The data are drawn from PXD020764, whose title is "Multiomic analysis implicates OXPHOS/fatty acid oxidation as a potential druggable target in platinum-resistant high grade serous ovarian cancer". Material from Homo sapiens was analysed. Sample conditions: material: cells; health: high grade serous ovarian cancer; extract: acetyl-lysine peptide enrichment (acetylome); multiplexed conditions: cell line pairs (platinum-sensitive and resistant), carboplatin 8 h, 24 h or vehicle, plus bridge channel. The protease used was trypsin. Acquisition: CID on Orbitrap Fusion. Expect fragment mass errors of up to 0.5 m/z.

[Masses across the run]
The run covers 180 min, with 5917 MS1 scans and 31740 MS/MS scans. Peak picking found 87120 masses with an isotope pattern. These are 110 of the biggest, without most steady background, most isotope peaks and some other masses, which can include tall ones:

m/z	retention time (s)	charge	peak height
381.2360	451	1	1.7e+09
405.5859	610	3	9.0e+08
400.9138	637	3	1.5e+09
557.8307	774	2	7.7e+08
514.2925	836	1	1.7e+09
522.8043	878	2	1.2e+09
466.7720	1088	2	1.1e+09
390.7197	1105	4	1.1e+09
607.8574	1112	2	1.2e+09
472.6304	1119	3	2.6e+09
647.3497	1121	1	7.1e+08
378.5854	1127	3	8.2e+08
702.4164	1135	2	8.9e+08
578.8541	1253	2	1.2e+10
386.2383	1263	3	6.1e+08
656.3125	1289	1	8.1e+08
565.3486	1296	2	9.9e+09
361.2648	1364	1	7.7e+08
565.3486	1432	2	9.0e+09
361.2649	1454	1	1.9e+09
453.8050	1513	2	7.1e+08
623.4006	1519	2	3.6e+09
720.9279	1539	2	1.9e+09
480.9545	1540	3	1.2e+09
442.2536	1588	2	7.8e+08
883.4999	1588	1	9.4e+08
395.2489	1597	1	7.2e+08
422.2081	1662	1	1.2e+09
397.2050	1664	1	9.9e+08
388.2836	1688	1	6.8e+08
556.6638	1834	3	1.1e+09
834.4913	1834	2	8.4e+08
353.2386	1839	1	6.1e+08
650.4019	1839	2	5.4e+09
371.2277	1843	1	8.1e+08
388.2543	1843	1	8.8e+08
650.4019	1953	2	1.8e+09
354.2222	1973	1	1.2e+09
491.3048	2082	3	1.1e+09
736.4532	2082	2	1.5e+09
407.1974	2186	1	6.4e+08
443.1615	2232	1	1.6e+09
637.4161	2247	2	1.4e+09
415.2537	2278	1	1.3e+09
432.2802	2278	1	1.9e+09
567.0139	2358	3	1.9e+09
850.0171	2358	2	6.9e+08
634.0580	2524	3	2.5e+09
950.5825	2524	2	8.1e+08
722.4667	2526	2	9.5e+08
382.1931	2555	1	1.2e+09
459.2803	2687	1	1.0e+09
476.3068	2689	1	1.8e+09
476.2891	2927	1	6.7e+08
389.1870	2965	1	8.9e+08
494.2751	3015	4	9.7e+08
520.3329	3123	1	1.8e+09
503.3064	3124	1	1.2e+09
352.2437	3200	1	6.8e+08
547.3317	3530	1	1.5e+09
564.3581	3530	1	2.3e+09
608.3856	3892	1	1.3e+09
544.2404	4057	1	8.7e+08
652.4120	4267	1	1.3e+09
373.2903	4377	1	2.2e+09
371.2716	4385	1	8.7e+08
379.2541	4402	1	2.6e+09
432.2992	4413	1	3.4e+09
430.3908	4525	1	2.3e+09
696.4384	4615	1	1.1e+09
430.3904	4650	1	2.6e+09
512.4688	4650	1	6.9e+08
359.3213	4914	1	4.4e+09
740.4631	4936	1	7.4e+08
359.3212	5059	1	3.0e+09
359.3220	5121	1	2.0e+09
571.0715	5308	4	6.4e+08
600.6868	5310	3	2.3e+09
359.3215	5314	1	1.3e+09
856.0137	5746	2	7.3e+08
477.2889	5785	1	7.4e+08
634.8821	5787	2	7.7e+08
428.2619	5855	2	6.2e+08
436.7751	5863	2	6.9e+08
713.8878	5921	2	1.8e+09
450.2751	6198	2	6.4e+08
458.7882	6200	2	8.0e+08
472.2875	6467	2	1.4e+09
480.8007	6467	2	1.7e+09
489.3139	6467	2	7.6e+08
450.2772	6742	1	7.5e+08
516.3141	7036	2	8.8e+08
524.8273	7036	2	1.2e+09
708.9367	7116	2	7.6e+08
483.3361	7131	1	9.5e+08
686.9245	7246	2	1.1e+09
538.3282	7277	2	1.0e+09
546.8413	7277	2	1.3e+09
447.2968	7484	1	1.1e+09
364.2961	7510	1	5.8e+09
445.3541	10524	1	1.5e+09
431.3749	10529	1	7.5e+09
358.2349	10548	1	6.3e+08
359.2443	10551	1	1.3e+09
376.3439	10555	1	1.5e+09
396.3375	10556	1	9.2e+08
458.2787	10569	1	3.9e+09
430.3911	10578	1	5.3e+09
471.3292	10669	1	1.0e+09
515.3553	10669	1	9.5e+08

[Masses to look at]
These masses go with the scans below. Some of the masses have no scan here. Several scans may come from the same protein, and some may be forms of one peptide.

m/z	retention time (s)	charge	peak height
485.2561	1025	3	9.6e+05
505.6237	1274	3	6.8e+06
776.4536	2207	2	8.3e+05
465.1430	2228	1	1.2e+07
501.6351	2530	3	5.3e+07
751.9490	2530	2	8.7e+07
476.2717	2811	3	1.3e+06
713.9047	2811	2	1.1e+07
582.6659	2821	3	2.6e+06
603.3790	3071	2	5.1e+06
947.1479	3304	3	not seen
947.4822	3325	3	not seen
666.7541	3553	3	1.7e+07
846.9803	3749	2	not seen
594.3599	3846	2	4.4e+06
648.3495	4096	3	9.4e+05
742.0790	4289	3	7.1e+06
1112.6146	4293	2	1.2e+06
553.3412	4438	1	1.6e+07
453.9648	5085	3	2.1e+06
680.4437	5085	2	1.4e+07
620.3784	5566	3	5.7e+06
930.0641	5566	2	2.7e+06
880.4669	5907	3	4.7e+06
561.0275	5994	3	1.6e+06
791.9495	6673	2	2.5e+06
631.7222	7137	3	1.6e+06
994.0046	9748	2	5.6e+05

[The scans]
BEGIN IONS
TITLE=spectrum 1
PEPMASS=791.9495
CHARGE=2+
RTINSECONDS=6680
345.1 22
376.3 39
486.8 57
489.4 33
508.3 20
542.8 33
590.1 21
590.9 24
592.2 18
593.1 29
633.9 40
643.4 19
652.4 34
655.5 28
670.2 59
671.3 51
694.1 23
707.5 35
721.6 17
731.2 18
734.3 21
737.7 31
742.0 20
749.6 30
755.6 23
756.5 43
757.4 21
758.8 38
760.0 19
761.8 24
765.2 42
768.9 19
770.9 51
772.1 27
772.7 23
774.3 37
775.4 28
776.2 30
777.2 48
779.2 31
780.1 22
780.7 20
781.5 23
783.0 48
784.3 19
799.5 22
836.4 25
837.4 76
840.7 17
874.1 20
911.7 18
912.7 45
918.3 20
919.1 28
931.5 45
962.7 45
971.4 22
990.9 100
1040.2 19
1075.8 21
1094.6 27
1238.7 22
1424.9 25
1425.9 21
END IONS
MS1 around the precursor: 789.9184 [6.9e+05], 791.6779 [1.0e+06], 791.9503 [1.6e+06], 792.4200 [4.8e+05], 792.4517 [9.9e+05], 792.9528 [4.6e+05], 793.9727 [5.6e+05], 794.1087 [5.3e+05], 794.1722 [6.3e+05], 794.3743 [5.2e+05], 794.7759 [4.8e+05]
Top hit: [TMT6plex]-DYYLFYLK[TMT6plex]
Probability: 99%
Fragment annotation: y1 at 376.3, y2 at 489.4, y3 at 652.4, y4 at 799.5, y5 at 912.7, y6 at 1075.8, y7 at 1238.7, b1 at 345.1, b2 at 508.3, b4 at 784.3, b5 at 931.5, b6 at 1094.6, y4-H2O at 781.5, a3 at 643.4, parent-H2O 2+ at 783.0

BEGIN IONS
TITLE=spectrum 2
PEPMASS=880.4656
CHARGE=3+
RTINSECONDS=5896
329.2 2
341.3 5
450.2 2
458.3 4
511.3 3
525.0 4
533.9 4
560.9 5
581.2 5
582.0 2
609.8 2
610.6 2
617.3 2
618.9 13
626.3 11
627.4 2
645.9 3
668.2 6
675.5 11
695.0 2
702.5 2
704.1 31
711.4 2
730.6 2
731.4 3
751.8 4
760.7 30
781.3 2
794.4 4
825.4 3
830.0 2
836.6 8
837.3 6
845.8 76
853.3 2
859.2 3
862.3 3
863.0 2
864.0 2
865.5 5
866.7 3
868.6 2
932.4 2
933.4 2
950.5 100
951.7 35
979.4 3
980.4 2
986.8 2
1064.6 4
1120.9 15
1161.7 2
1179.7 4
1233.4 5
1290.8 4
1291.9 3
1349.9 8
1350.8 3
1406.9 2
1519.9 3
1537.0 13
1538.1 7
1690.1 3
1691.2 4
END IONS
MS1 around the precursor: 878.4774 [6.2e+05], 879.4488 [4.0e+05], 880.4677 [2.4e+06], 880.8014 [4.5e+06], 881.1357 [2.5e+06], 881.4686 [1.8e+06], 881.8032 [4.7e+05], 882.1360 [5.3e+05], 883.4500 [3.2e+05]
Top hit: [TMT6plex]-VEPAPAANSLGLGLK[Acetyl]PGQSMMGSR
Probability: 99%
Fragment annotation: y5 at 581.2, y6 at 668.2, y9 at 950.5, y10 at 1120.9, y10 2+ at 560.9, y12 at 1290.8, y12 2+ at 645.9, b1 at 329.2, b2 at 458.3, b4 at 626.3, b6 at 794.4, b7 at 865.5, b8 at 979.4, b10 at 1179.7, b11 2+ at 618.9, b12 at 1349.9, b12 2+ at 675.5, b13 at 1406.9, b13 2+ at 704.1, b14 at 1519.9, b14 2+ at 760.7, b15 at 1690.1, b15 2+ at 845.8, y9-H2O at 932.4, b13-H2O 2+ at 695.0, b4 isotope at 627.4, y9-H2O isotope at 933.4, b8 isotope at 980.4, y12 isotope at 1291.9, b12 isotope at 1350.8

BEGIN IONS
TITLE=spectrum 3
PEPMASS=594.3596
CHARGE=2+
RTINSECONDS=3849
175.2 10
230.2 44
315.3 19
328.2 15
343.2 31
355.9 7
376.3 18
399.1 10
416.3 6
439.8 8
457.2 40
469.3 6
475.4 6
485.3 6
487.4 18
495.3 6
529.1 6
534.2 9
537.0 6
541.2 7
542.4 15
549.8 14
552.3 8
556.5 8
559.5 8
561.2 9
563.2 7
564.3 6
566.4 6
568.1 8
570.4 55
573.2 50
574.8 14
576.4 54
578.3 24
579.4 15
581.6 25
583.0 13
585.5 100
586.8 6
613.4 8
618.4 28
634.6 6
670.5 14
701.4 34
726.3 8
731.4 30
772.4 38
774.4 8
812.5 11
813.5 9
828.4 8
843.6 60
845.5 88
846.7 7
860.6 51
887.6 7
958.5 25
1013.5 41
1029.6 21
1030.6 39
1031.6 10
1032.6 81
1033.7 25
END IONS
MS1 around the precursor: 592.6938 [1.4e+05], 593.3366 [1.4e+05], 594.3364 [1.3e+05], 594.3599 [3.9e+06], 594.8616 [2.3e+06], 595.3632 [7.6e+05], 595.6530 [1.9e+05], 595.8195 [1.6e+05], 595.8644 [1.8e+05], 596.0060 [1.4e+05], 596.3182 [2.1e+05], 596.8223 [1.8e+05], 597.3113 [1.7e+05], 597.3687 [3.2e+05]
Top hit: [TMT6plex]-LNIMAAK[Acetyl]R
Probability: 99%
Fragment annotation: y1 at 175.2, y3 at 416.3, y4 at 487.4, y5 at 618.4, y6 at 731.4, y7 at 845.5, b1 at 343.2, b2 at 457.2, b3 at 570.4, b4 at 701.4, b5 at 772.4, b6 at 843.6, b7 at 1013.5, y2-NH3 at 328.2, y4-H2O at 469.3, y7-NH3 at 828.4, b3-H2O at 552.3, a1 at 315.3, a3 at 542.4, parent-H2O 2+ at 585.5

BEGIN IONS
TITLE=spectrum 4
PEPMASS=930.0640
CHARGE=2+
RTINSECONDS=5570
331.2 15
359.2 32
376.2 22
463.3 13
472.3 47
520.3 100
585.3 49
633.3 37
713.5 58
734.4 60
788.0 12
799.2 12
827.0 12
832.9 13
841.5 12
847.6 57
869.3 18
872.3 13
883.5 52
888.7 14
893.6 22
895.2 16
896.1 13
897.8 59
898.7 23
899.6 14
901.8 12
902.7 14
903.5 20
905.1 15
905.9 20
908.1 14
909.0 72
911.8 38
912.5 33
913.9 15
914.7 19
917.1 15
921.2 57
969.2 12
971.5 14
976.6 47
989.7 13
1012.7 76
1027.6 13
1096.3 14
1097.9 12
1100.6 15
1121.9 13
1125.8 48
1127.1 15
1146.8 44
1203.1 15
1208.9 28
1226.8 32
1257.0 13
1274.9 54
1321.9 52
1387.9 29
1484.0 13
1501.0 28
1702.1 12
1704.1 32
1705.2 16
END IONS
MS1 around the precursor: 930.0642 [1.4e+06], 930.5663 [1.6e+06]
Top hit: [TMT6plex]-ELIQK[Acetyl]ELTIGSK[TMT6plex]
Probability: 99%
Fragment annotation: y2 at 463.3, y3 at 520.3, y5 at 734.4, y6 at 847.6, y7 at 976.6, y8 at 1146.8, y9 at 1274.9, y10 at 1387.9, y11 at 1501.0, b1 at 359.2, b2 at 472.3, b3 at 585.3, b4 at 713.5, b5 at 883.5, b6 at 1012.7, b7 at 1125.8, b8 at 1226.8, b11 at 1484.0, b9-H2O at 1321.9, a1 at 331.2, parent-H2O 2+ at 921.2

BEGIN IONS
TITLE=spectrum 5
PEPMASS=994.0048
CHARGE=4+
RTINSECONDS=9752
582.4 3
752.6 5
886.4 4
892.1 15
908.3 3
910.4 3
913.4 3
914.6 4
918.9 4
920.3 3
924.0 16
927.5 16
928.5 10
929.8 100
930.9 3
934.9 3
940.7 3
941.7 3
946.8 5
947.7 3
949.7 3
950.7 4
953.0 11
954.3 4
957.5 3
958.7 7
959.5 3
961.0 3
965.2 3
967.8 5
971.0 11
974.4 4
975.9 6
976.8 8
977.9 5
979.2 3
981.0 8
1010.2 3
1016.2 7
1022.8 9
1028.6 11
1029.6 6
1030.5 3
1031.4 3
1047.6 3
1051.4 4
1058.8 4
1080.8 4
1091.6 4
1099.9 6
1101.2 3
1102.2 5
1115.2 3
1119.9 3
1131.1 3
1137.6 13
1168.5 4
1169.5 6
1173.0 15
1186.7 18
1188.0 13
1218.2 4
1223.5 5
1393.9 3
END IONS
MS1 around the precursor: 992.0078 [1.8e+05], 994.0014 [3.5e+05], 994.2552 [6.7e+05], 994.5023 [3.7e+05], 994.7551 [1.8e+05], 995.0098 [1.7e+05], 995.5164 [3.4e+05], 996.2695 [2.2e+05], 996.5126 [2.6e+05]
Top hit: [TMT6plex]-YPQAVFLEVDVHQC[Carbamidomethyl]QGTAATNNISATPTFLFFR picked at isotope +1
Probability: 65%
Other contenders: [TMT6plex]-YPQAVFLEVDVHQC[Carbamidomethyl]Q[Deamidated]GTAATNNISATPTFLFFR, 10%; [TMT6plex]-YPQAVFLEVDVHQ[Deamidated]C[Carbamidomethyl]QGTAATNNISATPTFLFFR, 5%
Fragment annotation (best match): y4 at 582.4, y7 at 927.5, y8 at 1028.6, y10 at 1186.7, y18 2+ at 965.2, b15 2+ at 1022.8, b18 2+ at 1137.6, b23 3+ at 929.8, y21 2+ or b19 2+ at 1173.0, y7 isotope at 928.5, y8 isotope at 1029.6

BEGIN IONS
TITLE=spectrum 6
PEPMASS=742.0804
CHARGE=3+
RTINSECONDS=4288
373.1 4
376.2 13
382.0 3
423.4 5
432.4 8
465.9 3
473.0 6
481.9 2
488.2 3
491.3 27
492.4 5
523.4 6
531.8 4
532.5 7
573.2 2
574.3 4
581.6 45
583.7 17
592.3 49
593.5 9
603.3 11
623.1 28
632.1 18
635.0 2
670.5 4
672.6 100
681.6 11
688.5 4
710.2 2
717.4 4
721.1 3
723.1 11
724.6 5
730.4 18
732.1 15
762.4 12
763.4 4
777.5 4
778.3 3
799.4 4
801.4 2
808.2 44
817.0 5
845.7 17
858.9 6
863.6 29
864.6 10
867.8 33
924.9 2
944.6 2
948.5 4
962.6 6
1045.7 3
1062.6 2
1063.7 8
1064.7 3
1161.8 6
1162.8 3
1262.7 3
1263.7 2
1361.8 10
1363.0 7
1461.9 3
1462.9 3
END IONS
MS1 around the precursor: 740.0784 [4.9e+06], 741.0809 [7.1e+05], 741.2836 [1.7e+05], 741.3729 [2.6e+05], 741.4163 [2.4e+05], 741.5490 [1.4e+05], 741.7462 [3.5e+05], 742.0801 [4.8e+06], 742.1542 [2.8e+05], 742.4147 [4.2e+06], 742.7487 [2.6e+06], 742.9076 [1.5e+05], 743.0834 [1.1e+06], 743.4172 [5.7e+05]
Top hit: [TMT6plex]-STGGAPTFNVTVTK[Acetyl]TDK[TMT6plex]
Probability: 99%
Fragment annotation: y1 at 376.2, y2 at 491.3, y3 at 592.3, y4 at 762.4, y5 at 863.6, y5 2+ at 432.4, y6 at 962.6, y6 2+ at 481.9, y7 at 1063.7, b5 at 603.3, b7 at 801.4, b8 at 948.5, b9 at 1062.6, b9 2+ at 531.8, b10 at 1161.8, b10 2+ at 581.6, b11 at 1262.7, b11 2+ at 632.1, b12 at 1361.8, b12 2+ at 681.6, b13 at 1462.9, b13 2+ at 732.1, b14 2+ at 817.0, b15 2+ at 867.8, b16 2+ at 924.9, y3-H2O at 574.3, y6-H2O at 944.6, y7-H2O at 1045.7, b8-H2O 2+ at 465.9, b11-H2O 2+ at 623.1, b12-H2O 2+ at 672.6, b13-H2O 2+ at 723.1, b14-H2O 2+ at 808.2, y2 isotope at 492.4, y4 isotope at 763.4, y5 isotope at 864.6, y7 isotope at 1064.7, b11 isotope at 1263.7, b12 isotope at 1363.0

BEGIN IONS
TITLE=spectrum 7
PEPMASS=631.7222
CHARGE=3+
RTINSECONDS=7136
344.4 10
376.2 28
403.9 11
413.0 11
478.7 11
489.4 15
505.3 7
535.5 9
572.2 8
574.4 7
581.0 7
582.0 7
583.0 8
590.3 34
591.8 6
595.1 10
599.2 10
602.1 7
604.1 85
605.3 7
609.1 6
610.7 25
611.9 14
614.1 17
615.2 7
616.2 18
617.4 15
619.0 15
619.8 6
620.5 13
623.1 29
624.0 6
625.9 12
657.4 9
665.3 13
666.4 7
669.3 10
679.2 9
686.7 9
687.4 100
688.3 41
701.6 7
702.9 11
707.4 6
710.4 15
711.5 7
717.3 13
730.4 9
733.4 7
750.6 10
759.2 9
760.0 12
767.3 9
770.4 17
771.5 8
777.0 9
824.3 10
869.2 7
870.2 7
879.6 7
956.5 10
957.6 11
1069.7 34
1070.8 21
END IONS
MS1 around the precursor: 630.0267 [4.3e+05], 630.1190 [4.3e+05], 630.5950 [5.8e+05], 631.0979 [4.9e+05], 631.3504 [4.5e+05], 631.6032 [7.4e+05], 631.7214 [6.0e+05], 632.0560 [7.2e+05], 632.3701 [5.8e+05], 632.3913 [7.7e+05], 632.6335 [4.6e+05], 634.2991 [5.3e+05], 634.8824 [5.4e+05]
Top hit: [TMT6plex]-QLWIWLHPTLK[TMT6plex]
Probability: 99%
Fragment annotation: y1 at 376.2, y2 at 489.4, y3 at 590.3, y4 at 687.4, y4 2+ at 344.4, y5 at 824.3, y8 2+ at 619.0, b3 at 657.4, b4 at 770.4, b5 at 956.5, b5 2+ at 478.7, b6 at 1069.7, b6 2+ at 535.5, b7 2+ at 604.1, b10-H2O 2+ at 750.6, y5 2+ or y8 3+ at 413.0, b9 2+ or y9-H2O 2+ at 702.9, parent-H2O 3+ at 625.9, y4 isotope at 688.3, b4 isotope at 771.5, b6 isotope at 1070.8

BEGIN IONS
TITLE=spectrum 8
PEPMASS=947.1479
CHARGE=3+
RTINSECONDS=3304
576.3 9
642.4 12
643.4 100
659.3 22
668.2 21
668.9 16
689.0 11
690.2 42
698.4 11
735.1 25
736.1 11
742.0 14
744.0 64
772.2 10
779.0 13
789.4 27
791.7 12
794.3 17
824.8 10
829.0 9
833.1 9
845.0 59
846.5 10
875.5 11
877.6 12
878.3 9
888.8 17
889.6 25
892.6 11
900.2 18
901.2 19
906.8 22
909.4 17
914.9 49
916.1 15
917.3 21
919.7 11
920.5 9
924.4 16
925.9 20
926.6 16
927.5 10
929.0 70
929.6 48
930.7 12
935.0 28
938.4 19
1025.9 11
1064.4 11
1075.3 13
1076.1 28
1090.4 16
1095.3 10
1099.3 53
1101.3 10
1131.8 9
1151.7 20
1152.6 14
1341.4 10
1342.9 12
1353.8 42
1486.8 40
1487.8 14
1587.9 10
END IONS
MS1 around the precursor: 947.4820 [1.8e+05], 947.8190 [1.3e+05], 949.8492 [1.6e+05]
Top hit: [TMT6plex]-STPQPPSGK[Acetyl]TTPNSGDVQVTEDAVR
Probability: 90%
Fragment annotation: y6 at 690.2, y7 at 789.4, y8 at 917.3, y14 at 1486.8, y14 2+ at 744.0, y15 at 1587.9, y15 2+ at 794.3, y16 2+ at 845.0, y21 2+ at 1099.3, b4 at 643.4, b7 at 924.4, b9 at 1151.7, b9 2+ at 576.3, b11 at 1353.8, b18 2+ at 1025.9, b9 isotope at 1152.6, y14 isotope at 1487.8

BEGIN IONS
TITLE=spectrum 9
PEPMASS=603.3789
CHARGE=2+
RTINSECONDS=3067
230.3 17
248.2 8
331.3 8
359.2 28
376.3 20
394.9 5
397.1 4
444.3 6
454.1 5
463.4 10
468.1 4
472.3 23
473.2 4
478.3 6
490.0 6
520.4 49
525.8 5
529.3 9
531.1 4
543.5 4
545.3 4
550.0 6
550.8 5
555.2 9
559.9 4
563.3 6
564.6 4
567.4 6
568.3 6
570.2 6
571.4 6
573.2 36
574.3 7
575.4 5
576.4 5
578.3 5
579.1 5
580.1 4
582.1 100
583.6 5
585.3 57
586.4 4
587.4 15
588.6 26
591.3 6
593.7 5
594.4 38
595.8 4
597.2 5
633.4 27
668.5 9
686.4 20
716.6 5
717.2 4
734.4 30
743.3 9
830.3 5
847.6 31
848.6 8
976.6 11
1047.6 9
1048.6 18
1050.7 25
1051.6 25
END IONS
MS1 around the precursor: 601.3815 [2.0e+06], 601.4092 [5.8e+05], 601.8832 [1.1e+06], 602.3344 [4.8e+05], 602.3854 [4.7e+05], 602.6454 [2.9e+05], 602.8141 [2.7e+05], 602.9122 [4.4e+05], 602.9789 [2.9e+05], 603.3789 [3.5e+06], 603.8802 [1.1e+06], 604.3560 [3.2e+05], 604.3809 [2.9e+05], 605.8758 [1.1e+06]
Compared with scan 4, this peptide measures about 653.37 Da lighter. The peaks in common include scan 4's b1, b2, y2, y3, y5 and y6. Shifted by that mass: that scan's b8 to 573.2 (b3 here).
Top hit: [TMT6plex]-ELTIGSK[TMT6plex]
Probability: 70%
Other contenders: [TMT6plex]-ELTLGSK[TMT6plex], 30%
Fragment annotation (best match): y1 at 376.3, y2 at 463.4, y3 at 520.4, y4 at 633.4, y5 at 734.4, y6 at 847.6, b1 at 359.2, b2 at 472.3, b3 at 573.2, b4 at 686.4, b3-H2O at 555.2, b4-H2O at 668.5, a1 at 331.3, a2 at 444.3, a3 at 545.3, parent-H2O 2+ at 594.4, b2 isotope at 473.2, b3 isotope at 574.3, y6 isotope at 848.6

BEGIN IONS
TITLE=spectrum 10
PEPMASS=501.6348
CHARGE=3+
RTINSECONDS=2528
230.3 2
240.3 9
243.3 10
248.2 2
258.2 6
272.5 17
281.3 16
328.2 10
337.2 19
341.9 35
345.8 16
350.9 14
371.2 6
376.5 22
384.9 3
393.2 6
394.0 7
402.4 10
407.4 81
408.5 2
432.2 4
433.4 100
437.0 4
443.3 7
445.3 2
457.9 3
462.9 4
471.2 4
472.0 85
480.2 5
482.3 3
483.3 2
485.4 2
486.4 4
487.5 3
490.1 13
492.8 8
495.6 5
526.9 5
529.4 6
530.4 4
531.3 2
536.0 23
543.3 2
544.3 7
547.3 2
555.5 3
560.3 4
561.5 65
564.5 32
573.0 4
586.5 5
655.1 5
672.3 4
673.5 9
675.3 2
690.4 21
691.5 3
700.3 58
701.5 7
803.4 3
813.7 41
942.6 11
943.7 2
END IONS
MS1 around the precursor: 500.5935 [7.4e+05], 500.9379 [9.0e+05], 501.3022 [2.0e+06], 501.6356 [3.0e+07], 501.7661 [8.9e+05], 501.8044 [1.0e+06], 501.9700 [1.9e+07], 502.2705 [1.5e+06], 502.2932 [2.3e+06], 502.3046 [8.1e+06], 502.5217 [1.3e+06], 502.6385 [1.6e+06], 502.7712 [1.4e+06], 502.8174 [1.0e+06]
Top hit: [TMT6plex]-AAASK[Acetyl]LEQGK[TMT6plex]
Probability: 99%
Fragment annotation: y1 at 376.5, y2 at 433.4, y3 at 561.5, y3 2+ at 281.3, y4 at 690.4, y4 2+ at 345.8, y5 at 803.4, y5 2+ at 402.4, b3 at 443.3, b5 at 700.3, b5 2+ at 350.9, b6 at 813.7, b6 2+ at 407.4, b7 at 942.6, b7 2+ at 472.0, b8 2+ at 536.0, b9 2+ at 564.5, y4-NH3 at 673.5, b5-H2O 2+ at 341.9, y4 isotope at 691.5, b5 isotope at 701.5, b7 isotope at 943.7

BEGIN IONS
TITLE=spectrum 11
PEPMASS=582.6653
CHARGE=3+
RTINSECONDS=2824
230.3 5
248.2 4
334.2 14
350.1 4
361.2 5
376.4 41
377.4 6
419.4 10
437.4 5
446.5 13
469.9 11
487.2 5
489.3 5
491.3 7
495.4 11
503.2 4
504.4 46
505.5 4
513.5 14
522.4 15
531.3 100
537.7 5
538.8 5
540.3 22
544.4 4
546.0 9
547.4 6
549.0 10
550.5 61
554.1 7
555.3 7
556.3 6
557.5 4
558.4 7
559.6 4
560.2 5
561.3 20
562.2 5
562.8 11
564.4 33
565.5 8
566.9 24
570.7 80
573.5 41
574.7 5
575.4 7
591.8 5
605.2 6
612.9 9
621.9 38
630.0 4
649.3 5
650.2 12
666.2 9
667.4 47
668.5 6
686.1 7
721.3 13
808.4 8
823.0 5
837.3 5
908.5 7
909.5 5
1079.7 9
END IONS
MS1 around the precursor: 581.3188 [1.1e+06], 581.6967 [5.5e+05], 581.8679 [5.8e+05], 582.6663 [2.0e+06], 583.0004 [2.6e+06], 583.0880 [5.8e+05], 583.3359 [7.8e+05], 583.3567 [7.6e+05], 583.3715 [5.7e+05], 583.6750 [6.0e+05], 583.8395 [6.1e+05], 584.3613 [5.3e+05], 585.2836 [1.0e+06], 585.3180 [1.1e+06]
Top hit: [TMT6plex]-ASYVASTK[Acetyl]YQK[TMT6plex]
Probability: 99%
Fragment annotation: y1 at 376.4, y2 at 504.4, y3 at 667.4, y3 2+ at 334.2, y4 2+ at 419.4, y5 2+ at 469.9, y6 2+ at 513.5, y7 2+ at 549.0, b5 at 721.3, b5 2+ at 361.2, b6 at 808.4, b8 at 1079.7, b9 2+ at 621.9, b10 2+ at 686.1, b7-H2O 2+ at 446.5, b8-H2O 2+ at 531.3, b9-H2O 2+ at 612.9, y1 isotope at 377.4, y2 isotope at 505.5, y3 isotope at 668.5

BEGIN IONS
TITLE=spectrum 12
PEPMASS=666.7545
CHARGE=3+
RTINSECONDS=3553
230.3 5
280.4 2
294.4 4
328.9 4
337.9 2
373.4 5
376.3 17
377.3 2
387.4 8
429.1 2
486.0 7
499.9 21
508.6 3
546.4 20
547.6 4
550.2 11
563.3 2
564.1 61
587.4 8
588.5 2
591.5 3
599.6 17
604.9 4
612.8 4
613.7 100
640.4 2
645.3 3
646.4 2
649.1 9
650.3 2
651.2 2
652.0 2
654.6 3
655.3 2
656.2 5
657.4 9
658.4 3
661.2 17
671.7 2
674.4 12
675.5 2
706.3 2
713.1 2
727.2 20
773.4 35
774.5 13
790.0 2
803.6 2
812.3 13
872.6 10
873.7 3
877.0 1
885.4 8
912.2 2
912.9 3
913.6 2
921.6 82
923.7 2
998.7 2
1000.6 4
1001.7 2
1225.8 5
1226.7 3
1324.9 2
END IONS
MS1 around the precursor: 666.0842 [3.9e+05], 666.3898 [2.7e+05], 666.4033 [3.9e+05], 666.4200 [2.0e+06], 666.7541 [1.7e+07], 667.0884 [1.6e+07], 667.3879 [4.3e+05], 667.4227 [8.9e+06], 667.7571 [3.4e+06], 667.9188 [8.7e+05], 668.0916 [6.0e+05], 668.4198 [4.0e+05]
Top hit: unknown

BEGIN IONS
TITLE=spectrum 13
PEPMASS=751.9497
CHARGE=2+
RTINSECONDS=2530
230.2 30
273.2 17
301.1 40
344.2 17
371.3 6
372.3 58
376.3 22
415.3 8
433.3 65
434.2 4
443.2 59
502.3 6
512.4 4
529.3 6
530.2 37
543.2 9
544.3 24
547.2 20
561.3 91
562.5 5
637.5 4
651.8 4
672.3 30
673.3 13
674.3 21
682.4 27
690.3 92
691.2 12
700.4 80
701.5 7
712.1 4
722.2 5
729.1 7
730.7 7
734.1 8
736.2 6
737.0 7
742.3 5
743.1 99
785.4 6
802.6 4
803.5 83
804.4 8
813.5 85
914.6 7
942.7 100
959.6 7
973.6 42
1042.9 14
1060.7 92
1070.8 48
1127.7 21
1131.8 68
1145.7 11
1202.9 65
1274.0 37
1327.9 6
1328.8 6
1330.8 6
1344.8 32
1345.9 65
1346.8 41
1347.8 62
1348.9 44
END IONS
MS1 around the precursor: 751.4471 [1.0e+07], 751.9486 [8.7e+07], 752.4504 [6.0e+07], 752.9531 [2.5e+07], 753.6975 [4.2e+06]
The same neutral mass as scan 10, in a different charge state and at about the same time. Recurring here: that scan's b5, b6, b7, y1, y2, y3, y4 and y5.
Top hit: [TMT6plex]-AAASK[Acetyl]LEQGK[TMT6plex]
Probability: 99%
Fragment annotation: y1 at 376.3, y2 at 433.3, y3 at 561.3, y4 at 690.3, y5 at 803.5, y6 at 973.6, y7 at 1060.7, y8 at 1131.8, y9 at 1202.9, b1 at 301.1, b2 at 372.3, b3 at 443.2, b4 at 530.2, b5 at 700.4, b6 at 813.5, b7 at 942.7, b8 at 1070.8, b9 at 1127.7, y3-H2O at 543.2, y3-NH3 at 544.3, b4-H2O at 512.4, b5-H2O at 682.4, a1 at 273.2, a2 at 344.2, a4 at 502.3, a7 at 914.6, a3 or y2-H2O at 415.3, parent-H2O 2+ at 743.1, y2 isotope at 434.2, y3 isotope at 562.5, y4 isotope at 691.2, b5 isotope at 701.5, y5 isotope at 804.4

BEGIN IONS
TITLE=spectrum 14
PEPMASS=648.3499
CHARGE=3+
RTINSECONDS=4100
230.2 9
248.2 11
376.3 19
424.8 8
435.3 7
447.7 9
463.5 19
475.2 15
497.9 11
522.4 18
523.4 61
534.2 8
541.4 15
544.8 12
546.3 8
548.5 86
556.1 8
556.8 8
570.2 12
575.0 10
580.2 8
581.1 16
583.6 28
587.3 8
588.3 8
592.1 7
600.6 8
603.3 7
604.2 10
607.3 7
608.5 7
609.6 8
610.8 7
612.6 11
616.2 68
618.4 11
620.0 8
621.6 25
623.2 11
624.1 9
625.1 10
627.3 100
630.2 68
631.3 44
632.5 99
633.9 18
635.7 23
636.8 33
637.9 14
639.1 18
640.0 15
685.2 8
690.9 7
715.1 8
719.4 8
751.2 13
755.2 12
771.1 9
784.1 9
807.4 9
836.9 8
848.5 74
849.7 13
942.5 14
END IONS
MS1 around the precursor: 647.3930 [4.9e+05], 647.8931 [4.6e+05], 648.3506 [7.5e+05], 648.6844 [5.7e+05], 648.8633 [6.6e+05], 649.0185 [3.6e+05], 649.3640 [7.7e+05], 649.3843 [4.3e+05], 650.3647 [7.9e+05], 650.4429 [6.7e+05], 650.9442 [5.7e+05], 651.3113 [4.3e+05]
Top hit: [TMT6plex]-YPHLGQK[Acetyl]PGGSDFLR
Probability: 90%
Fragment annotation: y3 at 435.3, y7 at 751.2, y7 2+ at 376.3, y8 at 848.5, y8 2+ at 424.8, b3 at 627.3, b6 2+ at 463.5, b7 2+ at 548.5, b12 2+ at 755.2, y8 isotope at 849.7

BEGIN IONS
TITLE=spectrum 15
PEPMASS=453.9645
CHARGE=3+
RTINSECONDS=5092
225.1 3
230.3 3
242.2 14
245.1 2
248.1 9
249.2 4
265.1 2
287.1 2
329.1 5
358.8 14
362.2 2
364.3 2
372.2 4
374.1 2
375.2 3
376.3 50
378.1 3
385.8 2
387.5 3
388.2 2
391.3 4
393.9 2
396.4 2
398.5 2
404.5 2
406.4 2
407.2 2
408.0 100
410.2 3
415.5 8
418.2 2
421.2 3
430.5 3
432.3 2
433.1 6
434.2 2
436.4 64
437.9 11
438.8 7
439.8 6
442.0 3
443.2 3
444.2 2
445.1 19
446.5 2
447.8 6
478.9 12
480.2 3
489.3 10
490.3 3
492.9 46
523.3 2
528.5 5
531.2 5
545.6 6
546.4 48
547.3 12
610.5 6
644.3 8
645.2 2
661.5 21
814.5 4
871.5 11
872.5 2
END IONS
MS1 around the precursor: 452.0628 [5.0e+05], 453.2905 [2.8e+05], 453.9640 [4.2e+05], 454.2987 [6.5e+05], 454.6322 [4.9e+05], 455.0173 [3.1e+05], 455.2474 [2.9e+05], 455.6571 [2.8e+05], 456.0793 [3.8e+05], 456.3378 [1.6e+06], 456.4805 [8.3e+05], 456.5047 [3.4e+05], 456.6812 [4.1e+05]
Top hit: [TMT6plex]-MVALK[Acetyl]GIK[TMT6plex]
Probability: 98%
Fragment annotation: y1 at 376.3, y2 at 489.3, y3 at 546.4, y4 2+ at 358.8, y5 2+ at 415.5, b4 at 644.3, b5 at 814.5, b5 2+ at 408.0, b6 at 871.5, b6 2+ at 436.4, b7 2+ at 492.9, a2 at 432.3, y2 isotope at 490.3, y3 isotope at 547.3, b4 isotope at 645.2, b6 isotope at 872.5

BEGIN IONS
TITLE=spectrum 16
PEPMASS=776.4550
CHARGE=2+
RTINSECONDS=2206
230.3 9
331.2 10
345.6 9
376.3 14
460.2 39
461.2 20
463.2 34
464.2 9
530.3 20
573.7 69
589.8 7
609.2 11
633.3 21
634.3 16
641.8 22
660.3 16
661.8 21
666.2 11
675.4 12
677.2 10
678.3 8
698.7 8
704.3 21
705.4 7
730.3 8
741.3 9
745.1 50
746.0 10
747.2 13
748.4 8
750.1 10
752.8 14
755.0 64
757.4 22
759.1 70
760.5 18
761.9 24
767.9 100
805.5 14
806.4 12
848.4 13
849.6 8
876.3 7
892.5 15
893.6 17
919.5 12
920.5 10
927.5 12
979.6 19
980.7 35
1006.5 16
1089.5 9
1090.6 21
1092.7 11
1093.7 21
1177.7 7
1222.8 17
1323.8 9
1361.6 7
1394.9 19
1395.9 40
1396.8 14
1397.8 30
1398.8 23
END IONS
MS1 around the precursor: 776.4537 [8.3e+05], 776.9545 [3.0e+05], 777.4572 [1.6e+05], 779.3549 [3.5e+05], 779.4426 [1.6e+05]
Top hit: [TMT6plex]-TELSSTAK[Acetyl]SK[TMT6plex]
Probability: 99%
Fragment annotation: y1 at 376.3, y2 at 463.2, y3 at 633.3, y4 at 704.3, y5 at 805.5, y6 at 892.5, y7 at 979.6, y8 at 1092.7, b1 at 331.2, b2 at 460.2, b4 at 660.3, b5 at 747.2, b6 at 848.4, b7 at 919.5, b8 at 1089.5, b5-NH3 at 730.3, y2 isotope at 464.2, y4 isotope at 705.4, b5 isotope at 748.4, b6 isotope at 849.6

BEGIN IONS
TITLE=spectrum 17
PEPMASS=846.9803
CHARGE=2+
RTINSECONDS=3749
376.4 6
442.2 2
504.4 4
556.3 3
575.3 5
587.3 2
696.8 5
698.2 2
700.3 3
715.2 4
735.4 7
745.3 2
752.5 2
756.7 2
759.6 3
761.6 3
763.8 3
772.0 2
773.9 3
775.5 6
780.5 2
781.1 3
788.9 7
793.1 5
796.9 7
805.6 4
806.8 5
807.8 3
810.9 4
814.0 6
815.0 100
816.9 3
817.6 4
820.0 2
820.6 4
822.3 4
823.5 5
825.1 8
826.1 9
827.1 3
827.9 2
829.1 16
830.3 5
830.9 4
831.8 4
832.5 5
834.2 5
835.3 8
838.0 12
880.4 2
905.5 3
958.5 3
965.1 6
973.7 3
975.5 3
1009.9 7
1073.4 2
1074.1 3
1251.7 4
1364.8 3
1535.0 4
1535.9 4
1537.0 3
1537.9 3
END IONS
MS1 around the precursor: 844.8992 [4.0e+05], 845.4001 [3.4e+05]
Top hit: [TMT6plex]-VISMQK[Acetyl]GGNMK[TMT6plex]
Probability: 90%
Fragment annotation: y1 at 376.4, y5 at 735.4, y6 at 905.5, y9 at 1251.7, y10 at 1364.8, parent-H2O 2+ at 838.0

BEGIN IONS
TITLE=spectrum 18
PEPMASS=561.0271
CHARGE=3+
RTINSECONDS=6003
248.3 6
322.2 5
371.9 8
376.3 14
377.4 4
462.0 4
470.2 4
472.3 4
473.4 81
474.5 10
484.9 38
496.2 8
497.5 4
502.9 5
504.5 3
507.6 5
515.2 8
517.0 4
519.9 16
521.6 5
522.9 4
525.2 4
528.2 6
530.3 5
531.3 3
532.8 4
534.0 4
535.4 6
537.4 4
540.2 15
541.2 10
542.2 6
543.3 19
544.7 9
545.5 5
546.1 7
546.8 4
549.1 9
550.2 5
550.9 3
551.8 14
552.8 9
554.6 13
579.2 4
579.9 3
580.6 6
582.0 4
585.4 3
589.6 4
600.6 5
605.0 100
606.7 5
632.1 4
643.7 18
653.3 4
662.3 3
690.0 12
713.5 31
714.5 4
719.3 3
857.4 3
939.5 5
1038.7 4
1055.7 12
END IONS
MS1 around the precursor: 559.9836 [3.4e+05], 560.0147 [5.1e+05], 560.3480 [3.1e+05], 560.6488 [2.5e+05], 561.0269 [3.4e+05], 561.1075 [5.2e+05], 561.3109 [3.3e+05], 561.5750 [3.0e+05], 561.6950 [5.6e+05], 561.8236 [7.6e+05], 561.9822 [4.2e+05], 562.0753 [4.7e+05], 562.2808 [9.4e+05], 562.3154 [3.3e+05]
Top hit: [TMT6plex]-LASVLPEVK[Acetyl]PK[TMT6plex]
Probability: 98%
Fragment annotation: y1 at 376.3, y2 at 473.4, y3 at 643.7, y6 2+ at 484.9, b4 at 600.6, b5 at 713.5, b7 at 939.5, b8 at 1038.7, b8 2+ at 519.9, b9 2+ at 605.0, y1 isotope at 377.4, y2 isotope at 474.5, b5 isotope at 714.5

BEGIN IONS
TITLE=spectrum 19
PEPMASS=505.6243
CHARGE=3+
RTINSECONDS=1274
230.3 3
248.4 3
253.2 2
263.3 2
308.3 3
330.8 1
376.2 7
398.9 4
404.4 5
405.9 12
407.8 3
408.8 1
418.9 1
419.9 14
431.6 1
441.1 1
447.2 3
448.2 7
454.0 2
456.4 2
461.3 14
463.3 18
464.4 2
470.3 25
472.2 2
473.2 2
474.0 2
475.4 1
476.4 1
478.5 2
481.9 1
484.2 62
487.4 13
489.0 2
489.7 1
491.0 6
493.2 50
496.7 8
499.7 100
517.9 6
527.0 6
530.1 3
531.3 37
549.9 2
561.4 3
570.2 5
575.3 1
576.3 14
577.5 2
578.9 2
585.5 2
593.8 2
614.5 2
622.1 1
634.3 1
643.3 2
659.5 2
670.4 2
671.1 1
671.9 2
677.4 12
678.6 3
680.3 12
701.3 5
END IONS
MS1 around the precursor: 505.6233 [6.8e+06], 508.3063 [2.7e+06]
Top hit: [TMT6plex]-EGDK[Acetyl]HTLSK[TMT6plex]
Probability: 99%
Fragment annotation: y1 at 376.2, y2 at 463.3, y3 at 576.3, y4 at 677.4, y5 2+ at 407.8, y6 2+ at 493.2, b3 at 531.3, b4 at 701.3, b5 2+ at 419.9, b6 2+ at 470.3, b6-H2O 2+ at 461.3, parent-H2O 3+ at 499.7, y2 isotope at 464.4, y3 isotope at 577.5, y4 isotope at 678.6

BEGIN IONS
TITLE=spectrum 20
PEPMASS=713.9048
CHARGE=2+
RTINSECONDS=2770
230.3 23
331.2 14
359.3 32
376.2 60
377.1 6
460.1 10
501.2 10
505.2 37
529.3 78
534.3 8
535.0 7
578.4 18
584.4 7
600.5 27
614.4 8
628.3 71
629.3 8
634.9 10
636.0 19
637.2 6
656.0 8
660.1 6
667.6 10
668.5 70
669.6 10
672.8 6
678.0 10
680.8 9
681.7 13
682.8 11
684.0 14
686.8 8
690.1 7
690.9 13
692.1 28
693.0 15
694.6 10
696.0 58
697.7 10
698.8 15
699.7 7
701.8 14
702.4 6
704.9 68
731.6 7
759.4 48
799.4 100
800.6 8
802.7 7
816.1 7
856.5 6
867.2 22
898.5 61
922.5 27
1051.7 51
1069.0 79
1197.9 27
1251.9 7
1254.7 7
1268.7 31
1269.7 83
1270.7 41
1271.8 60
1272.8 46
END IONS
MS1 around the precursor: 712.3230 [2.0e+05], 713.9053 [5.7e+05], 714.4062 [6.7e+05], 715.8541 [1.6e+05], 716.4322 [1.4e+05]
Top hit: [TMT6plex]-EK[Acetyl]VMYEK[TMT6plex]
Probability: 99%
Fragment annotation: y1 at 376.2, y2 at 505.2, y3 at 668.5, y4 at 799.4, y5 at 898.5, b1 at 359.3, b2 at 529.3, b3 at 628.3, b4 at 759.4, b5 at 922.5, b6 at 1051.7, a1 at 331.2, a2 at 501.2, a3 at 600.5, a4 at 731.6, parent-H2O 2+ at 704.9, y1 isotope at 377.1, b3 isotope at 629.3, y3 isotope at 669.6

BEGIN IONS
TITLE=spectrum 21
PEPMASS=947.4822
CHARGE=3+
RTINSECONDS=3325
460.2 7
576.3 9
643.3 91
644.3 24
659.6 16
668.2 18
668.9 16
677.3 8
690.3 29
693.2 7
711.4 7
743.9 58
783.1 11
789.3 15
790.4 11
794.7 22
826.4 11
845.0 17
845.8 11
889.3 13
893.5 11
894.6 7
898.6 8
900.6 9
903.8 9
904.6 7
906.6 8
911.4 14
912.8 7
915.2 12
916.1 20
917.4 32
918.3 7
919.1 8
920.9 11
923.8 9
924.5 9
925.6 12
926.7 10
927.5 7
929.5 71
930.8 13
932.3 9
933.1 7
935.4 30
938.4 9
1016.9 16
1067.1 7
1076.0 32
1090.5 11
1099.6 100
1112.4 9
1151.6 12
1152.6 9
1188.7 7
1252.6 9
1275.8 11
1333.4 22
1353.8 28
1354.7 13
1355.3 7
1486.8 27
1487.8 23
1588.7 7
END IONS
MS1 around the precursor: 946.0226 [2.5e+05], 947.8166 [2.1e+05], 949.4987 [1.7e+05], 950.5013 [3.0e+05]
Top hit: [TMT6plex]-STPQPPSGK[Acetyl]TTPNSGDVQVTEDAVR picked at isotope +1
Probability: 98%
Fragment annotation: y4 at 460.2, y6 at 690.3, y7 at 789.3, y8 at 917.4, y11 at 1188.7, y14 at 1486.8, y14 2+ at 743.9, y15 2+ at 794.7, y16 2+ at 845.0, y17 2+ at 929.5, b4 at 643.3, b7 at 924.5, b9 at 1151.6, b9 2+ at 576.3, b10 at 1252.6, b11 at 1353.8, b11 2+ at 677.3, b13 2+ at 783.1, b14 2+ at 826.4, b16 2+ at 912.8, b19 2+ at 1076.0, b24 2+ at 1333.4, b7-H2O at 906.6, b4 isotope at 644.3, y8 isotope at 918.3, b9 isotope at 1152.6, b11 isotope at 1354.7, y14 isotope at 1487.8

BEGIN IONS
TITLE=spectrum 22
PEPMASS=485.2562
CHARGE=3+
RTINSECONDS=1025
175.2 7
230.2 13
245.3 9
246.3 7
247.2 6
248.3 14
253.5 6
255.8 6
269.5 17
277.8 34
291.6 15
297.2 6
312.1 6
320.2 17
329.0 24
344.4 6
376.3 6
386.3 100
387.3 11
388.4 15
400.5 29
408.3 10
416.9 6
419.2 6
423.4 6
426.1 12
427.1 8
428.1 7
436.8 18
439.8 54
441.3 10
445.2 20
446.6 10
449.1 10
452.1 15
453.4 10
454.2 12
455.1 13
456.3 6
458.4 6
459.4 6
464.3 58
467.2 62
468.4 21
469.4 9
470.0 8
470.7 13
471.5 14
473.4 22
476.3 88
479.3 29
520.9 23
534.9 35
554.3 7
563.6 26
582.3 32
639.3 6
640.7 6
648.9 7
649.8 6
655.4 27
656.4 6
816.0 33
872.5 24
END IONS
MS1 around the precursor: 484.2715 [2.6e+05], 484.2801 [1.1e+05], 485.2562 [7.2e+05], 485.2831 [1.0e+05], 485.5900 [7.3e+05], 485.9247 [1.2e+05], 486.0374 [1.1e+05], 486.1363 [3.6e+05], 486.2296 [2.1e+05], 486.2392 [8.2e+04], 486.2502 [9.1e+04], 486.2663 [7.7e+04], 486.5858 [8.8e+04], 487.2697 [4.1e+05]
Top hit: [TMT6plex]-NTHGC[Carbamidomethyl]K[Acetyl]VGPGR
Probability: 99%
Fragment annotation: y1 at 175.2, y4 at 386.3, y6 at 655.4, y8 at 872.5, y8 2+ at 436.8, b2 at 445.2, b3 at 582.3, b4 at 639.3, b4 2+ at 320.2, b5 2+ at 400.5, b7 2+ at 534.9, b8 2+ at 563.6, y3-NH3 at 312.1, b6-H2O 2+ at 476.3, b3 2+ or y8 3+ at 291.6, y7 2+ or b9 3+ at 408.3, parent-H2O 3+ at 479.3, y4 isotope at 387.3, y6 isotope at 656.4

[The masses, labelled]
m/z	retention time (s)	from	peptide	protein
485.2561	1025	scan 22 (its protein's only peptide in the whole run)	[TMT6plex]-NTHGC[Carbamidomethyl]K[Acetyl]VGPGR	POLL (rests on one peptide)
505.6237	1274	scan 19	[TMT6plex]-EGDK[Acetyl]HTLSK[TMT6plex]	S100A6
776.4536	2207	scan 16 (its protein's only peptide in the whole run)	[TMT6plex]-TELSSTAK[Acetyl]SK[TMT6plex]	KAT6B (rests on one peptide)
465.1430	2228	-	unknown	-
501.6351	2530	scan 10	[TMT6plex]-AAASK[Acetyl]LEQGK[TMT6plex]	GTF2F1
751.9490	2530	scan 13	[TMT6plex]-AAASK[Acetyl]LEQGK[TMT6plex]	GTF2F1
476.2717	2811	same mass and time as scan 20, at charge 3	[TMT6plex]-EK[Acetyl]VMYEK[TMT6plex]	TBCA
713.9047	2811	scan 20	[TMT6plex]-EK[Acetyl]VMYEK[TMT6plex]	TBCA
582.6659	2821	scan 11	[TMT6plex]-ASYVASTK[Acetyl]YQK[TMT6plex]	CTNNA1 (or a close relative)
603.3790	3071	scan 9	[TMT6plex]-ELTIGSK[TMT6plex] (I or L uncertain)	S100A6 (or a close relative)
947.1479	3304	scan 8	[TMT6plex]-STPQPPSGK[Acetyl]TTPNSGDVQVTEDAVR	GTF2F1
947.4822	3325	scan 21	[TMT6plex]-STPQPPSGK[Acetyl]TTPNSGDVQVTEDAVR picked at isotope +1	GTF2F1
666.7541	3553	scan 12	unknown	-
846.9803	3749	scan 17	[TMT6plex]-VISMQK[Acetyl]GGNMK[TMT6plex]	CKB
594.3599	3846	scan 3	[TMT6plex]-LNIMAAK[Acetyl]R	CTNNA1
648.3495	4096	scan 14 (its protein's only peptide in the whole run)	[TMT6plex]-YPHLGQK[Acetyl]PGGSDFLR	ARPP19 (rests on one peptide)
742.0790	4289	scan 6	[TMT6plex]-STGGAPTFNVTVTK[Acetyl]TDK[TMT6plex]	PFN1
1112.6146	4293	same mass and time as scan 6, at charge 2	[TMT6plex]-STGGAPTFNVTVTK[Acetyl]TDK[TMT6plex]	PFN1
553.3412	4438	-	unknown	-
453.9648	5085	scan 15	[TMT6plex]-MVALK[Acetyl]GIK[TMT6plex]	KMT2D
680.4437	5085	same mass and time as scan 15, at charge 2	[TMT6plex]-MVALK[Acetyl]GIK[TMT6plex]	KMT2D
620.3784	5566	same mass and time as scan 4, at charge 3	[TMT6plex]-ELIQK[Acetyl]ELTIGSK[TMT6plex]	S100A6
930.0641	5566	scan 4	[TMT6plex]-ELIQK[Acetyl]ELTIGSK[TMT6plex]	S100A6
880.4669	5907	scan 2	[TMT6plex]-VEPAPAANSLGLGLK[Acetyl]PGQSMMGSR	KMT2D
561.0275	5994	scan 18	[TMT6plex]-LASVLPEVK[Acetyl]PK[TMT6plex]	KMT2D
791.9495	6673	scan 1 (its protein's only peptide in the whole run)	[TMT6plex]-DYYLFYLK[TMT6plex]	MTHFR (rests on one peptide)
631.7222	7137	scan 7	[TMT6plex]-QLWIWLHPTLK[TMT6plex]	POP1
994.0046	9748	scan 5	[TMT6plex]-YPQAVFLEVDVHQC[Carbamidomethyl]QGTAATNNISATPTFLFFR picked at isotope +1 (uncertain)	TXNL1

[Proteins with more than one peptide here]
- Scans 2, 15 and 18: 3 peptides of Histone-lysine N-methyltransferase 2D (KMT2D, O14686). These scans cover residues 3111-3121, 3141-3164 and 3429-3436 of its 5537 residues.
- Scans 3 and 11: 2 peptides of Catenin alpha-1 (CTNNA1, P35221). These scans cover residues 187-194 and 835-845 of its 906 residues. 1 of the peptides could also come from a close relative.
- Scans 4, 9 and 19: 3 peptides of Protein S100-A6 (S100A6, P06703). These scans cover residues 23-31 and 36-47 of its 90 residues. 1 of the peptides could also come from a close relative.
- Scans 8, 10, 13 and 21: 2 peptides of General transcription factor IIF subunit 1 (GTF2F1, P35269). These scans cover residues 403-412 and 436-460 of its 517 residues.